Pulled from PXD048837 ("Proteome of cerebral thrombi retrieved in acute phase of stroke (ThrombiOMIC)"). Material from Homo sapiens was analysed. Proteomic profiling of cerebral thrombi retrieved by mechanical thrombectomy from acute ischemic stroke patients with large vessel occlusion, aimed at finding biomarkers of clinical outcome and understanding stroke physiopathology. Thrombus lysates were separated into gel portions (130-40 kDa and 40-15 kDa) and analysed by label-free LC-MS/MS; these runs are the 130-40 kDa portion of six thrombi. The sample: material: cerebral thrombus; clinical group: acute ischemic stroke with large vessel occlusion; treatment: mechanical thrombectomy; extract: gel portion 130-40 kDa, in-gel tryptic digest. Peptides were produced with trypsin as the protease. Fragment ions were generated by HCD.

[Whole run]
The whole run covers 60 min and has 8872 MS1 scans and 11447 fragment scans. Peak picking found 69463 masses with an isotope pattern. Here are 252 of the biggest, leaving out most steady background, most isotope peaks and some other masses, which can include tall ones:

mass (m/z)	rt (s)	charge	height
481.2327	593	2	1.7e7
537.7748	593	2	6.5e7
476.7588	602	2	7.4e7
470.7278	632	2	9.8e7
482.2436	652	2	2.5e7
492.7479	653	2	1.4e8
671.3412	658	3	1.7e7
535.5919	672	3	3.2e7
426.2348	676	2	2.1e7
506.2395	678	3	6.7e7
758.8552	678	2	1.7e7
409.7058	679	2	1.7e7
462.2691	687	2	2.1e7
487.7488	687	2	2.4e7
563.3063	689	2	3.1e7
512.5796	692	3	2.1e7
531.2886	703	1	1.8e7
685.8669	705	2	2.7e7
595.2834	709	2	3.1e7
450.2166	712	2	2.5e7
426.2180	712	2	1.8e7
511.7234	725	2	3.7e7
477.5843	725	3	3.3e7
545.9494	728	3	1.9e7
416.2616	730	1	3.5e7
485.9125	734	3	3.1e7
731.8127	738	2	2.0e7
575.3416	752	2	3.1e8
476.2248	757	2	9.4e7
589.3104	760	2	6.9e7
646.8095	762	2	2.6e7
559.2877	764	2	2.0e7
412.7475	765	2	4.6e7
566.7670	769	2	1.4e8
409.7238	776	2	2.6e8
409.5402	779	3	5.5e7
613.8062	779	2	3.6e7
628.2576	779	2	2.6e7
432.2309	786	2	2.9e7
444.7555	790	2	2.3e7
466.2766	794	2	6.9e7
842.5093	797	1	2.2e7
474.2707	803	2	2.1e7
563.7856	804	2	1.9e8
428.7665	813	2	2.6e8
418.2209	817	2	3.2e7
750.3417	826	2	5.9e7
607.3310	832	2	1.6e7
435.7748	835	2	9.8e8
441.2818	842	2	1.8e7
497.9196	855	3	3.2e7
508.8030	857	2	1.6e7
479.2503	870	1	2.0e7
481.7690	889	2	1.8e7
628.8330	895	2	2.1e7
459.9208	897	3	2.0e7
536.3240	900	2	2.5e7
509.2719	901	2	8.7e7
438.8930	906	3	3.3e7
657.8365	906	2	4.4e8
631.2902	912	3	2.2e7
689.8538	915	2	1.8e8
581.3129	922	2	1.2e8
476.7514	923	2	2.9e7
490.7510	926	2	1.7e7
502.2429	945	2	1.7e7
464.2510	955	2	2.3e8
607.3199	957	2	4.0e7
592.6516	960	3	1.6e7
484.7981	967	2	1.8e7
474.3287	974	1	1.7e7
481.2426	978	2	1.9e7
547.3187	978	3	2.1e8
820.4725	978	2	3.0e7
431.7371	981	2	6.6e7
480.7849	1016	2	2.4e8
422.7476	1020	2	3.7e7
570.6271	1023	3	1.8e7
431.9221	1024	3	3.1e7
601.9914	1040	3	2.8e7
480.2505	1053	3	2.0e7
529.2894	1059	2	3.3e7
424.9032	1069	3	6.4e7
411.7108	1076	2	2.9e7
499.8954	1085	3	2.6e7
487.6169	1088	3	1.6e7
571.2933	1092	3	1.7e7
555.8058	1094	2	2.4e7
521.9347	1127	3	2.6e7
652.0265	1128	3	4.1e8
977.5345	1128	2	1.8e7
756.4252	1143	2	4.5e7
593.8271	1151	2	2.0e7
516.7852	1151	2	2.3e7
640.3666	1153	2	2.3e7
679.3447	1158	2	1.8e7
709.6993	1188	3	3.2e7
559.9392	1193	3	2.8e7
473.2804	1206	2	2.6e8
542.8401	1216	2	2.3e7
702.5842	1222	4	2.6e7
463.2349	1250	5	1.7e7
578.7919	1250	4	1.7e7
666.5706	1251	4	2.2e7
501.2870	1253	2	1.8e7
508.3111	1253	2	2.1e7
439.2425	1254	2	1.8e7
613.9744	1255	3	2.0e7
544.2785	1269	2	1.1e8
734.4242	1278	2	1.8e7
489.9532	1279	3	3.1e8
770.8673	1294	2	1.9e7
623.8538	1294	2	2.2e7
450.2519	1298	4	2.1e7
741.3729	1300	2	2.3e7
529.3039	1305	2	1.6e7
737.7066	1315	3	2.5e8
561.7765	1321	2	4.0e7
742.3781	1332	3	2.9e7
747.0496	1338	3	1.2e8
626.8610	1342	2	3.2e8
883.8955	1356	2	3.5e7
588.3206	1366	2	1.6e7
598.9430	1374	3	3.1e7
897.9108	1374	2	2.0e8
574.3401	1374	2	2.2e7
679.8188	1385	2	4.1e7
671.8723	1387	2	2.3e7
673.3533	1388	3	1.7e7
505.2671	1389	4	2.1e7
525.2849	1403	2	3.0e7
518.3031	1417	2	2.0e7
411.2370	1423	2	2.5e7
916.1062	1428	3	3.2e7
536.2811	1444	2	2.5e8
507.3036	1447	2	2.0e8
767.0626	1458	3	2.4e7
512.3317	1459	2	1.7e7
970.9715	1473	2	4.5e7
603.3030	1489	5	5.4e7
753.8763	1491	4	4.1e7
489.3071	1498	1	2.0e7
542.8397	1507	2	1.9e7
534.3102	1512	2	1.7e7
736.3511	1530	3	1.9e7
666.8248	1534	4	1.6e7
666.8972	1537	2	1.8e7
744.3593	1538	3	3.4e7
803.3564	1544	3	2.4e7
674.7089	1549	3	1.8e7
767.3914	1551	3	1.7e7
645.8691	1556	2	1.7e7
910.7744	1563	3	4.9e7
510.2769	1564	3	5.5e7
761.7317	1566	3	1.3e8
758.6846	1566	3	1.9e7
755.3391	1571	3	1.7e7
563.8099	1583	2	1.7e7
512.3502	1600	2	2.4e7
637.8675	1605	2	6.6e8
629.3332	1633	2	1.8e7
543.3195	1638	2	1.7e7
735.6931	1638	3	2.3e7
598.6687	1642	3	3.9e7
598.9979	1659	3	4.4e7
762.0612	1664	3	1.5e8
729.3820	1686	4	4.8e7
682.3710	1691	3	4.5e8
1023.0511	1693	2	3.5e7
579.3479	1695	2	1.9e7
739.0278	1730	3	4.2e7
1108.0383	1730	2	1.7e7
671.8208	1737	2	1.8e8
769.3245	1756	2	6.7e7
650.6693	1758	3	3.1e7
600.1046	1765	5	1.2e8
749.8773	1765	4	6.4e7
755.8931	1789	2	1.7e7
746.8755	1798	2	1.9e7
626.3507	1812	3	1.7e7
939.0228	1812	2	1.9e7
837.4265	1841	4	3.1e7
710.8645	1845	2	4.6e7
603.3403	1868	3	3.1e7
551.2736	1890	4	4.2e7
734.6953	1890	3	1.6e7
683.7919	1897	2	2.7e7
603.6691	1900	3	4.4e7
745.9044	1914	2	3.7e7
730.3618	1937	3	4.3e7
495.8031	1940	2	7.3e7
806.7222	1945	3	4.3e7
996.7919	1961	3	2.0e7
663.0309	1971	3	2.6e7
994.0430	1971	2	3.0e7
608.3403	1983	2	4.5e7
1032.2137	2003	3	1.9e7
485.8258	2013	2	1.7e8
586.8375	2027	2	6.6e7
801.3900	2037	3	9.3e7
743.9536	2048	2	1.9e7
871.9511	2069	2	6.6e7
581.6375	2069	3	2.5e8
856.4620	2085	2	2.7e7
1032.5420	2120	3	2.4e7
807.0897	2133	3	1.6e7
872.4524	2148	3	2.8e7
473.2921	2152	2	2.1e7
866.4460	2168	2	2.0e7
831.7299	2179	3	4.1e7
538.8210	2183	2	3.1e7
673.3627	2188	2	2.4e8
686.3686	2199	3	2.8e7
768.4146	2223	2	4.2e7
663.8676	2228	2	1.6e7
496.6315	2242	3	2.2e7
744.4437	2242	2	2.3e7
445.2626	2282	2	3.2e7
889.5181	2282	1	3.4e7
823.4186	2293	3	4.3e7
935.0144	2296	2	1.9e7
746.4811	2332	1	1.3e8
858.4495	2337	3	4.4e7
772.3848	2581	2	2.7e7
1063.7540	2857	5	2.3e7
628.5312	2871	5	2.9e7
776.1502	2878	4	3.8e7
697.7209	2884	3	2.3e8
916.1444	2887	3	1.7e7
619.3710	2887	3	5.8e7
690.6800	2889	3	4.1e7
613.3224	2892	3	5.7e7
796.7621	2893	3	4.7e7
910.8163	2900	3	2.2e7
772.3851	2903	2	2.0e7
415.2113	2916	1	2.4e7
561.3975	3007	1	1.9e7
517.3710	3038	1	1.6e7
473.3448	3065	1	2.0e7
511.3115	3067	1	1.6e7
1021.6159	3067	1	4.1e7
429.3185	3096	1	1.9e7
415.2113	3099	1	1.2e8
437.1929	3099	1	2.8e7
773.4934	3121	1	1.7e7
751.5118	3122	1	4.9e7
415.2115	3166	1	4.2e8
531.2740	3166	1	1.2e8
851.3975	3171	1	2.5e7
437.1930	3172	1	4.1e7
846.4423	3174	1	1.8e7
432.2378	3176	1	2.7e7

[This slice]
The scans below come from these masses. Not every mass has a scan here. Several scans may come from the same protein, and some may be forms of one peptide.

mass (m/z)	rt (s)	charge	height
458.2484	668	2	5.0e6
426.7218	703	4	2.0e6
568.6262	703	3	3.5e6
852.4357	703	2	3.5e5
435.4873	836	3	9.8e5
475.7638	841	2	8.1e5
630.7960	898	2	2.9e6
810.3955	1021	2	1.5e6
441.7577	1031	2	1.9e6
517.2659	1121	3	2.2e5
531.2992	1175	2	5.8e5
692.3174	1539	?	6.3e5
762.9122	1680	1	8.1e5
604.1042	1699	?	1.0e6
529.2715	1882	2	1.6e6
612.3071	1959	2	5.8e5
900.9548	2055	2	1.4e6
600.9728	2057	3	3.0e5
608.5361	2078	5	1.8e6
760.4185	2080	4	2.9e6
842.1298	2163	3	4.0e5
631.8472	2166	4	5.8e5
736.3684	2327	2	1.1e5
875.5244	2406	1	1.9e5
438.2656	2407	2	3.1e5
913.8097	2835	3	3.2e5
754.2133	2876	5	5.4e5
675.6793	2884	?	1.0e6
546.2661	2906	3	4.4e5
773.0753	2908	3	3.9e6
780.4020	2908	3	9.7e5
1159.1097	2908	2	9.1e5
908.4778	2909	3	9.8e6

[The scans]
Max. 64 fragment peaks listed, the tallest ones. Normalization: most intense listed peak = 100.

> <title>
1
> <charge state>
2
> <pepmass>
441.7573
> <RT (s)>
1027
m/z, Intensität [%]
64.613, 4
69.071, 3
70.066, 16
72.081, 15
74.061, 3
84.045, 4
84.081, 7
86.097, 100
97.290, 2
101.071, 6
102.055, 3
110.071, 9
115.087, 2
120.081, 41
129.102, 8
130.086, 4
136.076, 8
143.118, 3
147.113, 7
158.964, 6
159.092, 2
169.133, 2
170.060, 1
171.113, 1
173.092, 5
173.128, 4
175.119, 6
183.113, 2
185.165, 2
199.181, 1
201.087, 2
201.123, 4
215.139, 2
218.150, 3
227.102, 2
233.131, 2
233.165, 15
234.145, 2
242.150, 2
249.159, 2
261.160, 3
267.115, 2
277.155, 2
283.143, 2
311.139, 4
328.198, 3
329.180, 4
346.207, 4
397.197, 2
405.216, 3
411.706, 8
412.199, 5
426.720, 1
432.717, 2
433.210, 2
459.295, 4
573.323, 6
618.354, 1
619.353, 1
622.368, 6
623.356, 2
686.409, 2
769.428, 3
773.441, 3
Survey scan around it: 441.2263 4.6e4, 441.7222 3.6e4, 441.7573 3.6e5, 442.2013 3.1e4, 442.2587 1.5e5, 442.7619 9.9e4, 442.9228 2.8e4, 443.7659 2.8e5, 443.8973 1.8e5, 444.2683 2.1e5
Interpretation: IFYLQAK
Match confidence: confident
From: Urea transporter 1 (SLC14A1, Q13336)
Fragment ions: immonium Q-17 (84.045); immonium K-17 (84.081); immonium L/I (86.097); immonium Q (101.071); immonium F (120.081); y1-18 (129.102); y1-17 (130.086); immonium Y (136.076); y1 (147.113); y2-17 (201.123); y2 (218.150); a2 (233.165); int(LQ) (242.150); int(YL-28) (249.159); b2 (261.160); int(YL) (277.155); int(FY-28) (283.143); int(FY) (311.139); y3-18 (328.198); y3-17 (329.180); y3 (346.207); int(YLQ) (405.216); y4 (459.295); y5 (622.368); y6 (769.428)

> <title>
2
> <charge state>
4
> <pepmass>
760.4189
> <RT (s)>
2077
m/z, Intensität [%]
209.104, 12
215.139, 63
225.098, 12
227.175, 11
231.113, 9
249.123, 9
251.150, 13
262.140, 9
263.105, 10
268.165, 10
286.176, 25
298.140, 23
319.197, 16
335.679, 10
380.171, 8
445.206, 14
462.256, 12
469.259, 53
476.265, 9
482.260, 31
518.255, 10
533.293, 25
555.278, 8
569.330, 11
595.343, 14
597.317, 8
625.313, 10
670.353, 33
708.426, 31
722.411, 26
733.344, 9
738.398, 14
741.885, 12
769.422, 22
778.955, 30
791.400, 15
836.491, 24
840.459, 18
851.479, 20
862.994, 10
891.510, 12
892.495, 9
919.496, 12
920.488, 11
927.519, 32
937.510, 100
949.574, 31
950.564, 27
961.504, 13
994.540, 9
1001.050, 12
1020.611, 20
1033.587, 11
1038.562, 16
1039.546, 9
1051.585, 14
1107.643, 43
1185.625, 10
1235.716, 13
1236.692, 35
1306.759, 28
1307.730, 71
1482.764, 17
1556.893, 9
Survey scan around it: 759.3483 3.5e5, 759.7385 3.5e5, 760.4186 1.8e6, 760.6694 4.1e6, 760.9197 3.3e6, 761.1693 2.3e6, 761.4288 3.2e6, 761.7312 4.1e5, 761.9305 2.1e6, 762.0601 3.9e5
Interpretation: LLSHC[Propionamide]LLVTLAAHLPAEFTPAVHASLDK
Match confidence: confident
From: Hemoglobin subunit alpha (HBA1, P69905) (or a close relative)
Fragment ions: int(AH) (209.104); int(TL) (215.139); int(SH) (225.098); b2 (227.175); int(FT-18) (231.113); int(FT) (249.123); int(HL) (251.150); y2 (262.140); int(PAV) (268.165); int(TLA) (286.176); int(PAE) (298.140); y6^2 (335.679); int(PAEF) (445.206); y4 (462.256); y9^2 (469.259); int(PAVHA) (476.265); y5 (533.293); a5 (597.317); b5 (625.313); y6 (670.353); b13^2 (722.411); b6 (738.398); y14^2 (741.885); y7 (769.422); b14^2 (778.955); y8 (840.459); b7 (851.479); b16^2 (862.994); y9-18 (919.496); y9-17 (920.488); b17^2 (927.519); y9 (937.510); y19^2 (994.540); b18^2 (1001.050); b9-18 (1033.587); y10 (1038.562); b9 (1051.585); y11 (1185.625); b11 (1235.716); b12 (1306.759); y14 (1482.764); b14 (1556.893)

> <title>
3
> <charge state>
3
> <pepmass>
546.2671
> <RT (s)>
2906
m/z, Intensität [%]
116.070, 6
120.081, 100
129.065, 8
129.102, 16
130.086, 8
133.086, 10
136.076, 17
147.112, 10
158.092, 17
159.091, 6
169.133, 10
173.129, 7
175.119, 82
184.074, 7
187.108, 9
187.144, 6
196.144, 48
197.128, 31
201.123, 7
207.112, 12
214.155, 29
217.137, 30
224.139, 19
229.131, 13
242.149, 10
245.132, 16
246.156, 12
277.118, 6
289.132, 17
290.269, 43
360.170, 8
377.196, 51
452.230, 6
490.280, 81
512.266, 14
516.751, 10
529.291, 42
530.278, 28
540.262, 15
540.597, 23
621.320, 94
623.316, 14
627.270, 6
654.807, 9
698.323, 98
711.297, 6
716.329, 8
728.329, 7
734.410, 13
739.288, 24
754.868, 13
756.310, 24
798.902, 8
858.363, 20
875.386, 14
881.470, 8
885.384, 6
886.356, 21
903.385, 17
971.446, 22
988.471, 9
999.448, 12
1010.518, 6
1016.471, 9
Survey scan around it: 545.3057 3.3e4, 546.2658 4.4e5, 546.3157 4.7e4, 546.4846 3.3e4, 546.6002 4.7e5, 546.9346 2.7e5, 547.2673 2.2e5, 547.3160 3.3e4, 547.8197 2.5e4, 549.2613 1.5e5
Interpretation: QLSFEEFIMLMAR and a sodium ion in place of a proton (+21.982 Da), position not fixed by the fragments
Match confidence: fairly confident
From: Protein S100-A9 (S100A9, P06702)
Fragment ions: immonium F (120.081); y1-17 (158.092); int(LS-28) (173.129); y1 (175.119); int(LS) (201.123); a2 (214.155); int(IM-28) (217.137); b2-18 (224.139); y2-17 (229.131); b2 (242.149); int(IM) (245.132); y2 (246.156); int(EF) (277.118); y3-17 (360.170); y3 (377.196); y4 (490.280); prec-18^3 (540.262); prec-18^3 M+1 (540.597); y5 (621.320); b5 (627.270); y10^2 (654.807); y11^2 (698.323); y6 (734.410); b6-17 (739.288); y12^2 (754.868); b6 (756.310); a7 (875.386); y7 (881.470); b7-17 (886.356); b7 (903.385); a8 (988.471); b8-17 (999.448); y8 (1010.518); b8 (1016.471)

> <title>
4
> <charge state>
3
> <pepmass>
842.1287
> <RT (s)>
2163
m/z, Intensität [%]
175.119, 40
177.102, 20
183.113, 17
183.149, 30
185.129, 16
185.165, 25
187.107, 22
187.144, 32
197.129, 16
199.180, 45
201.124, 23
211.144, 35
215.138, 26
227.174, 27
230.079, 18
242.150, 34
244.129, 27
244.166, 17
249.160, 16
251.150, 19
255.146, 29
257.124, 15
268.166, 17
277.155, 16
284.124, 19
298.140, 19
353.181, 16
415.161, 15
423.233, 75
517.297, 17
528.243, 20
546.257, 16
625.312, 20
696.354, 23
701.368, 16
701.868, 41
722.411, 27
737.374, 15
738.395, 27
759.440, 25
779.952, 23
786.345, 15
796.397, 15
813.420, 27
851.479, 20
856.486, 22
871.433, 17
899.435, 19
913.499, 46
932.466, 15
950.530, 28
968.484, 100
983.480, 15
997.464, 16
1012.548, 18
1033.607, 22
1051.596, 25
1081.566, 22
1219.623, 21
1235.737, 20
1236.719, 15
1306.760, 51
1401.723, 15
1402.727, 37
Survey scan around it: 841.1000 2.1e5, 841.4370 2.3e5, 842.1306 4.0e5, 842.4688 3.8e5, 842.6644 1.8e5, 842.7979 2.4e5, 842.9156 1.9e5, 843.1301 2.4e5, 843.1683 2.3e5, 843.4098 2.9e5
Relative to scan 2, the neutral mass is about 514.28 Da lighter. The peaks in common include that scan's b2, b5, b6, b7, b9, b12 and b13^2. Moved by the same mass: scan 2's y7 to 255.146 (y2 here), y9 to 423.233 (y4 here), y14 to 968.484 (y9 here).
Interpretation: LLSHC[Propionamide]LLVTLAAHLPAEFTPAVH
Match confidence: confident
From: Hemoglobin subunit alpha (HBA1, P69905) (or a close relative)
Fragment ions: a2 (199.180); b2 (227.174); y2 (255.146); int(PAV) (268.166); int(PAE) (298.140); y4 (423.233); b9-18^2 (517.297); int(PAEFT) (546.257); b5 (625.312); b13^2 (722.411); b6 (738.395); b7 (851.479); y8 (871.433); y9 (968.484); b9 (1051.596); y10 (1081.566); b12 (1306.760)

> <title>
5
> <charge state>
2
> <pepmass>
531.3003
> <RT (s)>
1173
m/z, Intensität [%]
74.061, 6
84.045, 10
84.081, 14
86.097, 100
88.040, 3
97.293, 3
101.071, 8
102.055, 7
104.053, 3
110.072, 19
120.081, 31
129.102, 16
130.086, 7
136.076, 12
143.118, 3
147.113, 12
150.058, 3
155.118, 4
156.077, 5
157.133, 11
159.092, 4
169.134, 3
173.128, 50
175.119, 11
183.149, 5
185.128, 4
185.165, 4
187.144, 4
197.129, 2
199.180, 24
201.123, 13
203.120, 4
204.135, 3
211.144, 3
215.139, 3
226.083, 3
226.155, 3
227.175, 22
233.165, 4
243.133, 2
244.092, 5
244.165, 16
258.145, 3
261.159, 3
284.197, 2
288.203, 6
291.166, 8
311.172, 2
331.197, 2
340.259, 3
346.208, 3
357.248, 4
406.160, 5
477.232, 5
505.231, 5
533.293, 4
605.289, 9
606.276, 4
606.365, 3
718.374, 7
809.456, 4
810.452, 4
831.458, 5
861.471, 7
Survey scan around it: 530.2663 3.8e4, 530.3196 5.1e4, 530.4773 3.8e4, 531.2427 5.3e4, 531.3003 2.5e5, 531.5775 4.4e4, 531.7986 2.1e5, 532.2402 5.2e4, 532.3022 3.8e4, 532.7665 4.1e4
Interpretation: unknown

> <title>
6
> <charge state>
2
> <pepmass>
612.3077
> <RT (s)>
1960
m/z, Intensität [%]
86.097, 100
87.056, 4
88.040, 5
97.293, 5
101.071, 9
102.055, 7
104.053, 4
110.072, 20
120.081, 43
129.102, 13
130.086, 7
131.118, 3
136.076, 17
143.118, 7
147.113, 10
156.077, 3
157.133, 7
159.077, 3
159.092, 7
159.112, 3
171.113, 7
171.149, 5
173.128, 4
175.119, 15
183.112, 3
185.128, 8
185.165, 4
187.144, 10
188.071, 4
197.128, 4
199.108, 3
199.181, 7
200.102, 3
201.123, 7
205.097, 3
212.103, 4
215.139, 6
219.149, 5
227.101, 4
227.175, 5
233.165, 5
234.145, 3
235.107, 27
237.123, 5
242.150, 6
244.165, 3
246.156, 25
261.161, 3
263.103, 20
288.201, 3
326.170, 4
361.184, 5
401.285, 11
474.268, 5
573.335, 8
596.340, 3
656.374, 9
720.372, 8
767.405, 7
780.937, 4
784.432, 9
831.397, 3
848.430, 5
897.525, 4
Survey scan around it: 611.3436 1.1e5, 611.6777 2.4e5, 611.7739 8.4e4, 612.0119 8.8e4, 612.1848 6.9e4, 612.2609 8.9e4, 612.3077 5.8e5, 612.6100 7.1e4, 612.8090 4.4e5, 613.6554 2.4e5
Interpretation: DFLQM[Oxidation]VLDAR
Match confidence: confident
From: Thromboxane-A synthase (TBXAS1, P24557)
Fragment ions: immonium L/I (86.097); a1 (88.040); immonium Q (101.071); immonium M (104.053); immonium F (120.081); y1 (175.119); int(FL-28) (233.165); a2 (235.107); int(LQ) (242.150); y2 (246.156); int(FL) (261.161); b2 (263.103); y3 (361.184); y4 (474.268); y5 (573.335); y6-64 (656.374); y6 (720.372); y7-64 (784.432); y7-17 (831.397); y7 (848.430)

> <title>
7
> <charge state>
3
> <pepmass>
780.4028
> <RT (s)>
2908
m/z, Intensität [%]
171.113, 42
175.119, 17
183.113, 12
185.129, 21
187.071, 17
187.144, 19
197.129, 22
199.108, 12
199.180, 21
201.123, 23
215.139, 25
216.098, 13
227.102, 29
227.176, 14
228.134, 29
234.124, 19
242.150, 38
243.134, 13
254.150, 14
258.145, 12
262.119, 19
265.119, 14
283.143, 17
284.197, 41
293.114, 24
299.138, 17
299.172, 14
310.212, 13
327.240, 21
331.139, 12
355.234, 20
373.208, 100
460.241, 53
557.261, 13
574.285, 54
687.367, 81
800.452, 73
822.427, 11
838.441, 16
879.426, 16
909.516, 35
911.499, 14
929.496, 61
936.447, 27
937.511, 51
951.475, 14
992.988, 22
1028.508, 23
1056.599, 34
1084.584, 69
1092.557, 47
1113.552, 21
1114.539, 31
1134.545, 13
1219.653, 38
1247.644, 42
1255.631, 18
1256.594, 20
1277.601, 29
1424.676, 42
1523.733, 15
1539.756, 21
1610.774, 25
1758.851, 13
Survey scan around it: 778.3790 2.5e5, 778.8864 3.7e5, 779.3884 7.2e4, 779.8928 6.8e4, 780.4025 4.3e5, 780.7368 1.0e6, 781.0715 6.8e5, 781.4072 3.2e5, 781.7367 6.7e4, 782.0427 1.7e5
Interpretation: unassigned

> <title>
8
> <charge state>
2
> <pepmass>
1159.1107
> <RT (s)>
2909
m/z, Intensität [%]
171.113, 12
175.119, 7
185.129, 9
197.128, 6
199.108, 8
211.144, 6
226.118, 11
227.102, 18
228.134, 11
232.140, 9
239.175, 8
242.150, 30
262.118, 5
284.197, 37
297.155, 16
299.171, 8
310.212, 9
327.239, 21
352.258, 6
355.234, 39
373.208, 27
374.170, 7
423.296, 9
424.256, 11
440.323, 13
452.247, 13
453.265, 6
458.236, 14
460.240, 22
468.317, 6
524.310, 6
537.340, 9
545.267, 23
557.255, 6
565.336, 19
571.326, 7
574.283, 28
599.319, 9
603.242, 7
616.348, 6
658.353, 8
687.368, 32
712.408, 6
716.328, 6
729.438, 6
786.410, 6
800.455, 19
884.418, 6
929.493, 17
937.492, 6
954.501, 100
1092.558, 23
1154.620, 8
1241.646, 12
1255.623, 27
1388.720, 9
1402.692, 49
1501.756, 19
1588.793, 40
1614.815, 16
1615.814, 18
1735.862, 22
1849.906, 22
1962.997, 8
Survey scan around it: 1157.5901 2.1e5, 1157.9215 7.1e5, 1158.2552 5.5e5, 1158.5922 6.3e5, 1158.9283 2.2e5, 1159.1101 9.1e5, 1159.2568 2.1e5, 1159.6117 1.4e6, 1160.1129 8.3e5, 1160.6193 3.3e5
Interpretation: LGLALNFSVFYYEILNSPEK
Match confidence: confident
From: 14-3-3 protein zeta/delta (YWHAZ, P63104) (or a close relative)
Fragment ions: b2 (171.113); int(LA) (185.129); int(PE-28) (199.108); int(PE) (227.102); int(LN) (228.134); int(GLA) (242.150); int(NF) (262.118); b3 (284.197); int(ALN) (299.171); a4 (327.239); b4 (355.234); y3 (373.208); a5 (440.323); y4 (460.240); b5 (468.317); y5-17 (557.255); b6-17 (565.336); y5 (574.283); int(FYYE) (603.242); y6 (687.368); b7-17 (712.408); y7 (800.455); y8 (929.493); y9 (1092.558); y10 (1255.623); b12 (1388.720); y11 (1402.692); y12 (1501.756); y13 (1588.793); y14 (1735.862); y15 (1849.906); y16 (1962.997)

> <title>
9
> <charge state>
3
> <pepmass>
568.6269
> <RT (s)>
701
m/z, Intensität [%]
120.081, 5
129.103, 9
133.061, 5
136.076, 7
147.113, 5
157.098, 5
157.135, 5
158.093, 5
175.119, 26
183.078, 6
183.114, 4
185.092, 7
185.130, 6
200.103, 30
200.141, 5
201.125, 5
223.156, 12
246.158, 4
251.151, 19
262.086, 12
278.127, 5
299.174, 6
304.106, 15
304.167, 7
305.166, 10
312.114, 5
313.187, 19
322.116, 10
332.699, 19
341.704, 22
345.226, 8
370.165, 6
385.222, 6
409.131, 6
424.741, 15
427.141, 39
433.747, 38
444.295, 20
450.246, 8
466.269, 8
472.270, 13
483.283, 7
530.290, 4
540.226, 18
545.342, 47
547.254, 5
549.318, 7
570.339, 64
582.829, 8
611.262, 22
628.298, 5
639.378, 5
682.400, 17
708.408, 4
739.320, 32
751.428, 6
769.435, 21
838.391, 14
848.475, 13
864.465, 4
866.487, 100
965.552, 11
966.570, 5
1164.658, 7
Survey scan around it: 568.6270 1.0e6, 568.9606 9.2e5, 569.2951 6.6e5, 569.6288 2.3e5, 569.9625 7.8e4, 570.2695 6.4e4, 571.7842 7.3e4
Interpretation: DC[Propionamide]HLAQVPSHTVVAR
Match confidence: confident
From: Serotransferrin (TF, P02787)
Fragment ions: int(PS-28) (157.098); int(LA-28) (157.135); y1-17 (158.093); y1 (175.119); int(TV-18) (183.114); int(PS) (185.092); int(LA) (185.130); int(AQ) (200.103); int(TV) (201.125); int(HL-28) (223.156); y2 (246.158); int(HL) (251.151); a2 (262.086); int(AQV) (299.174); int(C[Propionamide]H) (312.114); int(LAQ) (313.187); y6-18^2 (332.699); y6^2 (341.704); y3 (345.226); b6^2 (370.165); y7^2 (385.222); b3-18 (409.131); y8-18^2 (424.741); b3 (427.141); y8^2 (433.747); y4 (444.295); int(HLAQ) (450.246); y13^3 (472.270); y9^2 (483.283); y14^3 (530.290); b4 (540.226); y5 (545.342); y11^2 (582.829); b5 (611.262); y12^2 (639.378); y6 (682.400); b6 (739.320); y7-18 (751.428); y7 (769.435); b7 (838.391); y8-18 (848.475); y8 (866.487); y9 (965.552); y11 (1164.658)

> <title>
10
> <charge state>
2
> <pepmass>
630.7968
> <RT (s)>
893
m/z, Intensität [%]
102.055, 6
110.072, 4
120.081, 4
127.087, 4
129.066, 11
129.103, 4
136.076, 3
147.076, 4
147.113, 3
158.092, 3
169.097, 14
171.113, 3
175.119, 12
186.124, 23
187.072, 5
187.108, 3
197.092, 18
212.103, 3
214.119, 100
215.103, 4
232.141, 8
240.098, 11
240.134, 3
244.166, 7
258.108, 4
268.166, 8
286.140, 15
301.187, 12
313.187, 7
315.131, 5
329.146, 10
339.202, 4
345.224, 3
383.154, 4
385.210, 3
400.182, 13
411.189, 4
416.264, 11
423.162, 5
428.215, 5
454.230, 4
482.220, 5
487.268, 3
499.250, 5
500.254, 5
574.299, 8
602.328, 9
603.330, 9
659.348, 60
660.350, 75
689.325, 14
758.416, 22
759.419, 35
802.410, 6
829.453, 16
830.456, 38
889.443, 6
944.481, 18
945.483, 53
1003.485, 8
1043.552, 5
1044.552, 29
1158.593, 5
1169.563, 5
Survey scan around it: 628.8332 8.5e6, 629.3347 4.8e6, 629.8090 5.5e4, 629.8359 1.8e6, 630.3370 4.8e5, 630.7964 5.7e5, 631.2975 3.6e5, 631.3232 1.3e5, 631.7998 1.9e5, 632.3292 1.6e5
Interpretation: EQNSLDSWGPK
Match confidence: fairly confident
From: Integrin alpha-IIb (ITGA2B, P08514)
Fragment ions: a1 (102.055); y1-18 (129.103); y1 (147.113); b2-18 (240.098); y2 (244.166); b2 (258.108); y3 (301.187); y4 (487.268); y5 (574.299); y6 (689.325); y7 (802.410); y8 (889.443); y9 (1003.485)

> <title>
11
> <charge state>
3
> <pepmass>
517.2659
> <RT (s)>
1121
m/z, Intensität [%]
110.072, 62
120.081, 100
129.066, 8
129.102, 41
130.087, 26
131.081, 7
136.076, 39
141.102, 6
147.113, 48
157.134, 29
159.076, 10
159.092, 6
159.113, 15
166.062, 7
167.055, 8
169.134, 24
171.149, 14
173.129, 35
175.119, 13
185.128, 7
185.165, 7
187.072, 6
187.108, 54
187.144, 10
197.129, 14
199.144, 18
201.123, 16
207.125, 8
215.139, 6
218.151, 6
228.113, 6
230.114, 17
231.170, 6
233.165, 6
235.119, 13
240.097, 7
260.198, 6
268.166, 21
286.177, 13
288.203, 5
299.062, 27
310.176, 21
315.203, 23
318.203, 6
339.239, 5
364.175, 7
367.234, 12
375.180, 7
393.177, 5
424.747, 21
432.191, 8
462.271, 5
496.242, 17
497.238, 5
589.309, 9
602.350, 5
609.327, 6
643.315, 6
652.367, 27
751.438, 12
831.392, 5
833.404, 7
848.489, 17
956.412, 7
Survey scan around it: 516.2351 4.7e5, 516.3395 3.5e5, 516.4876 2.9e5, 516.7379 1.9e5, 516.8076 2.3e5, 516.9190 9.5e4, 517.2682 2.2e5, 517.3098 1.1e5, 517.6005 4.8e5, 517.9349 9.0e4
Interpretation: LSATGHYNPFFPAK
Match confidence: leaning
From: Urea transporter 1 (SLC14A1, Q13336), if the peptide is right
Fragment ions: immonium H (110.072); immonium F (120.081); y1-18 (129.102); y1-17 (130.087); immonium Y (136.076); y1 (147.113); a2 (173.129); b2 (201.123); y2 (218.151); int(ATG) (230.114); y3 (315.203); y4 (462.271)

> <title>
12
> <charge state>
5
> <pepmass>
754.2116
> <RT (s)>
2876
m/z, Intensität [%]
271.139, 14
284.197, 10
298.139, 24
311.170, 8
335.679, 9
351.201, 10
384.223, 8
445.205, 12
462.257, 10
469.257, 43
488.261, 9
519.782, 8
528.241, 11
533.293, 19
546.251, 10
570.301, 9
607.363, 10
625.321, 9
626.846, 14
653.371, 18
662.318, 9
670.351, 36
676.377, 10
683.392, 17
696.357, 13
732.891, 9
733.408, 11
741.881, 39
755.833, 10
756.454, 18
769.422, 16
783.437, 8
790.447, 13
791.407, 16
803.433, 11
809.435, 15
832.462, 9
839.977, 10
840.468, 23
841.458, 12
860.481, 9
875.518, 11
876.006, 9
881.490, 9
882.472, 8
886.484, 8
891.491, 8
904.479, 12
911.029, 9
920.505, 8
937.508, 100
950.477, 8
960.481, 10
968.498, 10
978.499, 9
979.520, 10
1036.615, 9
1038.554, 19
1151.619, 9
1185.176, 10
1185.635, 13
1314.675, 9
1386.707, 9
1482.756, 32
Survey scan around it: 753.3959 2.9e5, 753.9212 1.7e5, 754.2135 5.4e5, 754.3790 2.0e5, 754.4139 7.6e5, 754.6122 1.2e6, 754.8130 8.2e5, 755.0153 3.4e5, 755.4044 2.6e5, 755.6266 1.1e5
Relative to scan 2, this peptide measures about 728.38 Da heavier. Shared peaks include scan 2's y7, y8, y9, y9^2, y10, y11, y14 and y14^2.
Interpretation: VDPVNFKLLSHCLLVTLAAHLPAEFTPAVHASLDK
Match confidence: fairly confident
From: Hemoglobin subunit alpha (HBA1, P69905) (or a close relative)
Fragment ions: int(PAE) (298.139); int(PVN) (311.170); y6^2 (335.679); int(PAEF) (445.205); y4 (462.257); y9^2 (469.257); y10^2 (519.782); y5 (533.293); y6 (670.351); y14-18^2 (732.891); y14^2 (741.881); y7 (769.422); b14^2 (790.447); b15^2 (839.977); y8 (840.468); b16-18^2 (881.490); y9 (937.508); y10 (1038.554); y11 (1185.635); y12 (1314.675); y14 (1482.756)

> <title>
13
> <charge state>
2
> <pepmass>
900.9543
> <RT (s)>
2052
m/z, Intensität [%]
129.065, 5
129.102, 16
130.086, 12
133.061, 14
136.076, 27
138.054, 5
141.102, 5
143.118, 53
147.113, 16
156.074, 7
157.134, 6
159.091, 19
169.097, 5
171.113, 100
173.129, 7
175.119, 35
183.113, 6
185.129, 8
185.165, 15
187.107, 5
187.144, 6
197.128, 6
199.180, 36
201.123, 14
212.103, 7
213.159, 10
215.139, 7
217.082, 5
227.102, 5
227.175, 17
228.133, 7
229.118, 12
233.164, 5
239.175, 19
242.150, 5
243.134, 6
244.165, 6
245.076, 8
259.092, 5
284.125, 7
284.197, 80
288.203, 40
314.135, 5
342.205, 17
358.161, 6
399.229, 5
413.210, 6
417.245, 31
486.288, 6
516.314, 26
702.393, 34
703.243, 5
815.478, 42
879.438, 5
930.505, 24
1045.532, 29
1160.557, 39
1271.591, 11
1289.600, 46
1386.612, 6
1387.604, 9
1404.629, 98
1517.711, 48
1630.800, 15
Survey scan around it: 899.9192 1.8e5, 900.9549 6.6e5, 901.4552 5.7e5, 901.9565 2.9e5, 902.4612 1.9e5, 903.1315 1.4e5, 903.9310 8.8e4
Interpretation: AVLLDEDDDLWVELR
Match confidence: confident
From: Syntaxin-binding protein 2 (STXBP2, Q15833)
Fragment ions: a2 (143.118); immonium W (159.091); b2 (171.113); y1 (175.119); int(VL-28) (185.165); int(LL-28) (199.180); int(LD-28) (201.123); int(VL) (213.159); int(EL-28) (215.139); int(DE-28) (217.082); int(LL) (227.175); int(LD) (229.118); int(EL) (243.134); int(DE) (245.076); b3 (284.197); y2 (288.203); int(LLD) (342.205); int(LDE) (358.161); y3 (417.245); y4 (516.314); y5 (702.393); y6 (815.478); y7 (930.505); y8 (1045.532); y9 (1160.557); y10-18 (1271.591); y10 (1289.600); y11-18 (1386.612); y11-17 (1387.604); y11 (1404.629); y12 (1517.711); y13 (1630.800)

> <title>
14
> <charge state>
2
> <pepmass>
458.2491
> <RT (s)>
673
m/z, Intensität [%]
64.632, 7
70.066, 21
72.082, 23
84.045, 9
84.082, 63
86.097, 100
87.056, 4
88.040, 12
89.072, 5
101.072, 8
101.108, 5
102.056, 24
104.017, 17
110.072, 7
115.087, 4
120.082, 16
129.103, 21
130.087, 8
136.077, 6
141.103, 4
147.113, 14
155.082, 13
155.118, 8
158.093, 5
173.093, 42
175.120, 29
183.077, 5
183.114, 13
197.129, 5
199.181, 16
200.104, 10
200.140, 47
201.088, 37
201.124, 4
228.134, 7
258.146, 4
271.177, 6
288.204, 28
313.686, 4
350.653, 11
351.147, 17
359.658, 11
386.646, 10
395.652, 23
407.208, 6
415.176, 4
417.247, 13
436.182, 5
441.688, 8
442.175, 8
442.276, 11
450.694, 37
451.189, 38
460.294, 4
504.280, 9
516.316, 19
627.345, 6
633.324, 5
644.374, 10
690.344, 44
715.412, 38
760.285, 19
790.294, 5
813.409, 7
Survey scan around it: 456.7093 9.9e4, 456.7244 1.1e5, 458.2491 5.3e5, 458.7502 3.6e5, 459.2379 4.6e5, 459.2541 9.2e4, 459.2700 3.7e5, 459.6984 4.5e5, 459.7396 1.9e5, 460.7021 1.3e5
Interpretation: AEAQVELR
Match confidence: confident
From: Integrin alpha-IIb (ITGA2B, P08514)
Fragment ions: immonium V (72.082); immonium E-18 (84.045); immonium L/I (86.097); immonium Q (101.072); immonium E (102.056); y1-17 (158.093); a2 (173.093); y1 (175.120); b2-18 (183.077); b2 (201.088); y2-17 (271.177); y2 (288.204); y5-18^2 (313.686); y3 (417.247); y4 (516.316); y5-17 (627.345); y5 (644.374); y6 (715.412)

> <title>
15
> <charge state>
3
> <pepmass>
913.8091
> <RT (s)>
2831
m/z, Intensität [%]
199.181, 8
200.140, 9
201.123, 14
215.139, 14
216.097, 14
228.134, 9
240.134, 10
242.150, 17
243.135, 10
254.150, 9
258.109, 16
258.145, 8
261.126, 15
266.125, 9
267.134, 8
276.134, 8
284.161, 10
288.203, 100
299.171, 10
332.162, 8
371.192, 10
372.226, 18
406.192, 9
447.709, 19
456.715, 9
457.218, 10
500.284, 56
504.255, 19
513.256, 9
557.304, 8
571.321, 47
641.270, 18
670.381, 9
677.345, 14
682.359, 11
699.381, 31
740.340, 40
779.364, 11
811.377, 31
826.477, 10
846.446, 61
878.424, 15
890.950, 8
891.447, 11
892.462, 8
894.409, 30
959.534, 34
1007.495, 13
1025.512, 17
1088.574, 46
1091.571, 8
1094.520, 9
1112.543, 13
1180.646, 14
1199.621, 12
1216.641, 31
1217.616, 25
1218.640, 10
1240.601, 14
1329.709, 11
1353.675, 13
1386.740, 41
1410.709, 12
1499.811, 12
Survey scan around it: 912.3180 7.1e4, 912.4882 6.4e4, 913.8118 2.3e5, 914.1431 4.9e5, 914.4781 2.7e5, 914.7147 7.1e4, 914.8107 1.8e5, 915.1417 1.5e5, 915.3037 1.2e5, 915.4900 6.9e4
Interpretation: HQM[Oxidation]DLVATLSQLGLQELFQAPDLR
Match confidence: confident
From: Alpha-2-antiplasmin (SERPINF2, P08697)
Fragment ions: int(LS) (201.123); int(TL) (215.139); int(SQ) (216.097); int(QL) (242.150); int(EL) (243.135); int(QE) (258.109); b2 (266.125); int(FQ) (276.134); y2 (288.203); int(QLG) (299.171); int(LQE) (371.192); b7^2 (406.192); b8-18^2 (447.709); b8^2 (456.715); y4 (500.284); b9-18^2 (504.255); b9^2 (513.256); y5 (571.321); b5 (641.270); b12^2 (677.345); y6-17 (682.359); y6 (699.381); b6 (740.340); b7 (811.377); y7 (846.446); b16^2 (890.950); b16^2 M+1 (891.447); b8-18 (894.409); y8 (959.534); b9-18 (1007.495); b9 (1025.512); y9 (1088.574); b10-18 (1094.520); b10 (1112.543); y10 (1216.641); b22-18^2 (1217.616); b11 (1240.601); y11 (1329.709); b12 (1353.675); y12 (1386.740); b13 (1410.709); y13 (1499.811)

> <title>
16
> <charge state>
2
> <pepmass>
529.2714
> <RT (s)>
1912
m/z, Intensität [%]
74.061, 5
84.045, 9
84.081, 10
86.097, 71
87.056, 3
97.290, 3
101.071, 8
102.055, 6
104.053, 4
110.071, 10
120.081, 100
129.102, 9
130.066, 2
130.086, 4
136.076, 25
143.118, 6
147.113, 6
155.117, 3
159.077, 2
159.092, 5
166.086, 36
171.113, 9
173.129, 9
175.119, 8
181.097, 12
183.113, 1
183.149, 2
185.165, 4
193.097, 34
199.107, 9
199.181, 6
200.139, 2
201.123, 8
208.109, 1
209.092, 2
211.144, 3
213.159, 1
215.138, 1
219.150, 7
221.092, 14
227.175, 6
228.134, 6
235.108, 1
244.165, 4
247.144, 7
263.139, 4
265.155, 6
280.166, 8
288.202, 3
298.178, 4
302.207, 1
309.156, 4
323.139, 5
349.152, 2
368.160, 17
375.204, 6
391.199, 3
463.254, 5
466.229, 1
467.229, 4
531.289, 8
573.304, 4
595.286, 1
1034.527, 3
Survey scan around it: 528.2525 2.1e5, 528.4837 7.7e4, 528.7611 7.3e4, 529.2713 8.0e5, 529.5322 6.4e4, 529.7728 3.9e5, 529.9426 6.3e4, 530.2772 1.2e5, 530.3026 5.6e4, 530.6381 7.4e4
Interpretation: unknown

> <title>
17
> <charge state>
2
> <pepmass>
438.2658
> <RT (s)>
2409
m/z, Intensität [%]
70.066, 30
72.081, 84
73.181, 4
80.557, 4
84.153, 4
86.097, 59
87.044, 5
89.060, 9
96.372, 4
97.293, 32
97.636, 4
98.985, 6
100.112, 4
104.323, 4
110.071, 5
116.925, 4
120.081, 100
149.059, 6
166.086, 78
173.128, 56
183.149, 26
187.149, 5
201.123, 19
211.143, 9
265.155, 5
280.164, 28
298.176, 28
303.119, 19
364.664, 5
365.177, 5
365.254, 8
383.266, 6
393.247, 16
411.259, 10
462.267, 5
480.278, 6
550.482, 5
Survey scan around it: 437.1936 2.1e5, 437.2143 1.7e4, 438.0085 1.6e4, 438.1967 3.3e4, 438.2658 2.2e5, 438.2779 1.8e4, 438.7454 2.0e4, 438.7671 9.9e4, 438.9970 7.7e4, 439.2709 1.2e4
Interpretation: SLPISLVF
Match confidence: fairly confident
From: Integrin alpha-M (ITGAM, P11215)
Fragment ions: immonium P (70.066); immonium V (72.081); immonium L/I (86.097); immonium F (120.081); y1 (166.086); a2 (173.128); int(LP-28) (183.149); b2 (201.123); int(LP) (211.143); y2 (265.155); b3-18 (280.164); b3 (298.176); a4 (383.266); b4-18 (393.247); b4 (411.259); b5-18 (480.278)

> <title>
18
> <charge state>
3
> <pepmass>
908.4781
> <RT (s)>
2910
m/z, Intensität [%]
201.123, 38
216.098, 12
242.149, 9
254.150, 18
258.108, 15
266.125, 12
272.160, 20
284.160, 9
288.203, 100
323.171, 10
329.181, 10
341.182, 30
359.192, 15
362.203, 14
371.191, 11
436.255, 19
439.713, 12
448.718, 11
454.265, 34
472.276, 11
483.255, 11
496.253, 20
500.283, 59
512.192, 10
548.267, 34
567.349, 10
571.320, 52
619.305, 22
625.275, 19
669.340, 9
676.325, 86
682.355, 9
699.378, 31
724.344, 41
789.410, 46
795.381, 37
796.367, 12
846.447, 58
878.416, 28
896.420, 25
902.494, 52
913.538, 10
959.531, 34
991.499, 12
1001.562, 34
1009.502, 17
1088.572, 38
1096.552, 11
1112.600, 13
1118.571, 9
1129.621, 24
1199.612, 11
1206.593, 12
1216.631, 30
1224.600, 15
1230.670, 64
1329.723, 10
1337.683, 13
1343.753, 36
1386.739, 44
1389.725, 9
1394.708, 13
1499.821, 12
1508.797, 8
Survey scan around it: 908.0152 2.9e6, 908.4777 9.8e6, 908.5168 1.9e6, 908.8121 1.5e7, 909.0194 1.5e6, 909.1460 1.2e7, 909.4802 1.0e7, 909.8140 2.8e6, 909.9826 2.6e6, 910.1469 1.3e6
Relative to scan 15, this peptide measures about 15.99 Da lighter. The peaks in common include that scan's y6, y7, y8, y9, y10, y11, y12 and y13. Moved by the same mass, divided by the ion's charge: scan 15's b5 to 625.275, b6 to 724.344, b7 to 795.381, b8^2 to 448.718, b10 to 1096.552.
Interpretation: HQMDLVATLSQLGLQELFQAPDLR
Match confidence: confident
From: Alpha-2-antiplasmin (SERPINF2, P08697)
Fragment ions: int(LS) (201.123); int(SQ) (216.098); int(QL) (242.149); int(VAT-18) (254.150); int(QE) (258.108); b2 (266.125); int(VAT) (272.160); y2 (288.203); int(LSQ) (329.181); int(LQE) (371.191); b8-18^2 (439.713); b8^2 (448.718); y4-17 (483.255); b9-18^2 (496.253); y4 (500.283); b4 (512.192); y5 (571.320); b5 (625.275); y6-17 (682.355); y6 (699.378); b6 (724.344); b7 (795.381); y7 (846.447); b8-18 (878.416); y8 (959.531); b9-18 (991.499); y9 (1088.572); b10 (1096.552); y10-17 (1199.612); b11-18 (1206.593); y10 (1216.631); b11 (1224.600); y11 (1329.723); b12 (1337.683); y12 (1386.739); b13 (1394.708); y13 (1499.821)

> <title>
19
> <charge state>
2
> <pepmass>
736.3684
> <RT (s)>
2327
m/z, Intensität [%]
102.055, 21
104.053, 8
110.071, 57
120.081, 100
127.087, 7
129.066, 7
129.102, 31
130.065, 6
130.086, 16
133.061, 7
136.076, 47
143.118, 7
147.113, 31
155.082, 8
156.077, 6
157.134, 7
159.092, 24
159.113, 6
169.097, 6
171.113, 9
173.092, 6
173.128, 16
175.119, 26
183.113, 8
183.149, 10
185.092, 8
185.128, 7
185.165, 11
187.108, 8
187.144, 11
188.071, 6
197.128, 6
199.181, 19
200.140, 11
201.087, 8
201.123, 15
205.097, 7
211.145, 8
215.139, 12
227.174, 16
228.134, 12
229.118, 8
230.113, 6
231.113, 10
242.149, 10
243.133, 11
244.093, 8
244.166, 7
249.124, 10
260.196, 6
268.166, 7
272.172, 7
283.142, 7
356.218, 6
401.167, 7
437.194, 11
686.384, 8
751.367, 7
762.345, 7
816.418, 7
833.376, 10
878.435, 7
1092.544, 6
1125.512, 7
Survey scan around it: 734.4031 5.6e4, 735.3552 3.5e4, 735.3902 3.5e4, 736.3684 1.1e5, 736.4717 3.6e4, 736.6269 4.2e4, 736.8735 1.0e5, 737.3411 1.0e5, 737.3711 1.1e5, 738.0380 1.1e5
Interpretation: no confident match

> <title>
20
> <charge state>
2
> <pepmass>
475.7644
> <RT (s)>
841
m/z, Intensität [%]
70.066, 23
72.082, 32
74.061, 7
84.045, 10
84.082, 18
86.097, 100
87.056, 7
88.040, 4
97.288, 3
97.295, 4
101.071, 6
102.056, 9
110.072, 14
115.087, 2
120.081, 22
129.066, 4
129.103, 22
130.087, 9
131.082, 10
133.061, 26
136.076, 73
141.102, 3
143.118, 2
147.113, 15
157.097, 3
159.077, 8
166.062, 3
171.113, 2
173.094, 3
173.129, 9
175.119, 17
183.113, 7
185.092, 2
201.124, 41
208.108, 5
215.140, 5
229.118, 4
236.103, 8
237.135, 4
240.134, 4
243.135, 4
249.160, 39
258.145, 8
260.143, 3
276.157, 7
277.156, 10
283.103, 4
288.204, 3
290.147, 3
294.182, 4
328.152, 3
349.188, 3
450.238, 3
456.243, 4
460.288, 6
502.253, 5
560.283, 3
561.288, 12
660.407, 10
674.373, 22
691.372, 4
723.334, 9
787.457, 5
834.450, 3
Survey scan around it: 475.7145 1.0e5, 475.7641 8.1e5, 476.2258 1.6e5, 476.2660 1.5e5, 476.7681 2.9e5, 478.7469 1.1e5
Interpretation: YLLSPTEK
Match confidence: confident
From: Syntaxin-binding protein 2 (STXBP2, Q15833)
Fragment ions: immonium P (70.066); immonium T (74.061); immonium E-18 (84.045); immonium K-17 (84.082); immonium L/I (86.097); immonium E (102.056); y1-18 (129.103); y1-17 (130.087); immonium Y (136.076); y1 (147.113); int(SP-28) (157.097); int(LS-28) (173.129); int(LS-18) (183.113); int(SP) (185.092); int(LS) (201.124); y4-17^2 (229.118); a2 (249.160); y2-18 (258.145); y2 (276.157); b2 (277.156); int(PTE) (328.152); y4-18 (456.243); y5 (561.288); y6 (674.373); y7 (787.457)

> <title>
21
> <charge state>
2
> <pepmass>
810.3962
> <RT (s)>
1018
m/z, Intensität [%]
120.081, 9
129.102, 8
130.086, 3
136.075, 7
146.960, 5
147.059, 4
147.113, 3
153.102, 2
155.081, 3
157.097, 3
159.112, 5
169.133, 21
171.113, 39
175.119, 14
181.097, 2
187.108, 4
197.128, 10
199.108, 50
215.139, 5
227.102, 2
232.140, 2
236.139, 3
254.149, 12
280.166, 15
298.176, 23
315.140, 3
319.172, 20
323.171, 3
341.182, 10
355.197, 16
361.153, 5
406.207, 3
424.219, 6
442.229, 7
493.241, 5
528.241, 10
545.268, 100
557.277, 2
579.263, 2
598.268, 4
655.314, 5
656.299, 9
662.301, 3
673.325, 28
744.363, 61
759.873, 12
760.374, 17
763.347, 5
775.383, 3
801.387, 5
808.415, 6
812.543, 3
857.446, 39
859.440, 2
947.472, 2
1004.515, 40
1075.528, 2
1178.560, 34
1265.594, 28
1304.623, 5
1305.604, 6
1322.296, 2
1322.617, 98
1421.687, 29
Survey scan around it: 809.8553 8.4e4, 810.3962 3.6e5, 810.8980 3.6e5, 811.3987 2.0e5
Interpretation: TPVGSC[Propionamide]FLAQPESGR
Match confidence: confident
From: Integrin alpha-IIb (ITGA2B, P08514)
Fragment ions: immonium F (120.081); int(VG-28) (129.102); int(VG) (157.097); int(PV-28) (169.133); a2 (171.113); y1 (175.119); b2-18 (181.097); int(PV) (197.128); b2 (199.108); int(PE) (227.102); y2 (232.140); int(PVG) (254.149); b3-18 (280.166); b3 (298.176); y3 (319.172); int(PVGS) (341.182); b4 (355.197); b5-18 (424.219); b5 (442.229); y5-17 (528.241); y5 (545.268); b6-18 (598.268); y6-18 (655.314); y6-17 (656.299); int(PVGSC[Propionamide]F) (662.301); y6 (673.325); y7 (744.363); y14^2 (759.873); y14^2 M+1 (760.374); b7 (763.347); prec-18^2 (801.387); y8 (857.446); b9 (947.472); y9 (1004.515); b10 (1075.528); y10 (1178.560); y11 (1265.594); y12 (1322.617); y13 (1421.687)

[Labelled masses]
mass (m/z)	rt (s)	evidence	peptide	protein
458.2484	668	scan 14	AEAQVELR	ITGA2B
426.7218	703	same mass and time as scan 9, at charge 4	DC[Propionamide]HLAQVPSHTVVAR	TF
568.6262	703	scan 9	DC[Propionamide]HLAQVPSHTVVAR	TF
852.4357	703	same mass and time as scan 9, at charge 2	DC[Propionamide]HLAQVPSHTVVAR	TF
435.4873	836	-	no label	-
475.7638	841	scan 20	YLLSPTEK	STXBP2
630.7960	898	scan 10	EQNSLDSWGPK	ITGA2B
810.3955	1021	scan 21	TPVGSC[Propionamide]FLAQPESGR	ITGA2B
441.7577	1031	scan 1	IFYLQAK	SLC14A1
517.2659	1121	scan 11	LSATGHYNPFFPAK (uncertain)	SLC14A1, if the peptide is right
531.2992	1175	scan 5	no label	-
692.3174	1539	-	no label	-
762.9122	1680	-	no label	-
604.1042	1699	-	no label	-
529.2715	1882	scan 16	no label	-
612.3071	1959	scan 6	DFLQM[Oxidation]VLDAR	TBXAS1
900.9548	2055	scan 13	AVLLDEDDDLWVELR	STXBP2
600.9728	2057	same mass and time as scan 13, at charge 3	AVLLDEDDDLWVELR	STXBP2
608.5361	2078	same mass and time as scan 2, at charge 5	LLSHC[Propionamide]LLVTLAAHLPAEFTPAVHASLDK	HBA1 (or a close relative)
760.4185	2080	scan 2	LLSHC[Propionamide]LLVTLAAHLPAEFTPAVHASLDK	HBA1 (or a close relative)
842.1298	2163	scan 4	LLSHC[Propionamide]LLVTLAAHLPAEFTPAVH	HBA1 (or a close relative)
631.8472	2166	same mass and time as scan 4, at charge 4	LLSHC[Propionamide]LLVTLAAHLPAEFTPAVH	HBA1 (or a close relative)
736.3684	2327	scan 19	no label	-
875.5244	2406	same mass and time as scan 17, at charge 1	SLPISLVF	ITGAM
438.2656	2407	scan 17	SLPISLVF	ITGAM
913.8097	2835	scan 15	HQM[Oxidation]DLVATLSQLGLQELFQAPDLR	SERPINF2
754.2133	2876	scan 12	VDPVNFKLLSHCLLVTLAAHLPAEFTPAVHASLDK	HBA1 (or a close relative)
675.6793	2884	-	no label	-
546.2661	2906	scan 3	QLSFEEFIMLMAR + a sodium ion in place of a proton (+21.982 Da) (site open)	S100A9
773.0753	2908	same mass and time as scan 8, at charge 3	LGLALNFSVFYYEILNSPEK	YWHAZ (or a close relative)
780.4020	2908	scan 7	no label	-
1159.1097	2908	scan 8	LGLALNFSVFYYEILNSPEK	YWHAZ (or a close relative)
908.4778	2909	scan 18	HQMDLVATLSQLGLQELFQAPDLR	SERPINF2

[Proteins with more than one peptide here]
- Scans 2, 4 and 12: 3 peptides of Hemoglobin subunit alpha (HBA1, P69905). These scans cover residues 94-128 of its 142 residues.
- Scans 10, 14 and 21: 3 peptides of Integrin alpha-IIb (ITGA2B, P08514). These scans cover residues 156-170, 775-782 and 800-810 of its 1039 residues.
- Scans 13 and 20: 2 peptides of Syntaxin-binding protein 2 (STXBP2, Q15833). These scans cover residues 75-82 and 278-292 of its 593 residues.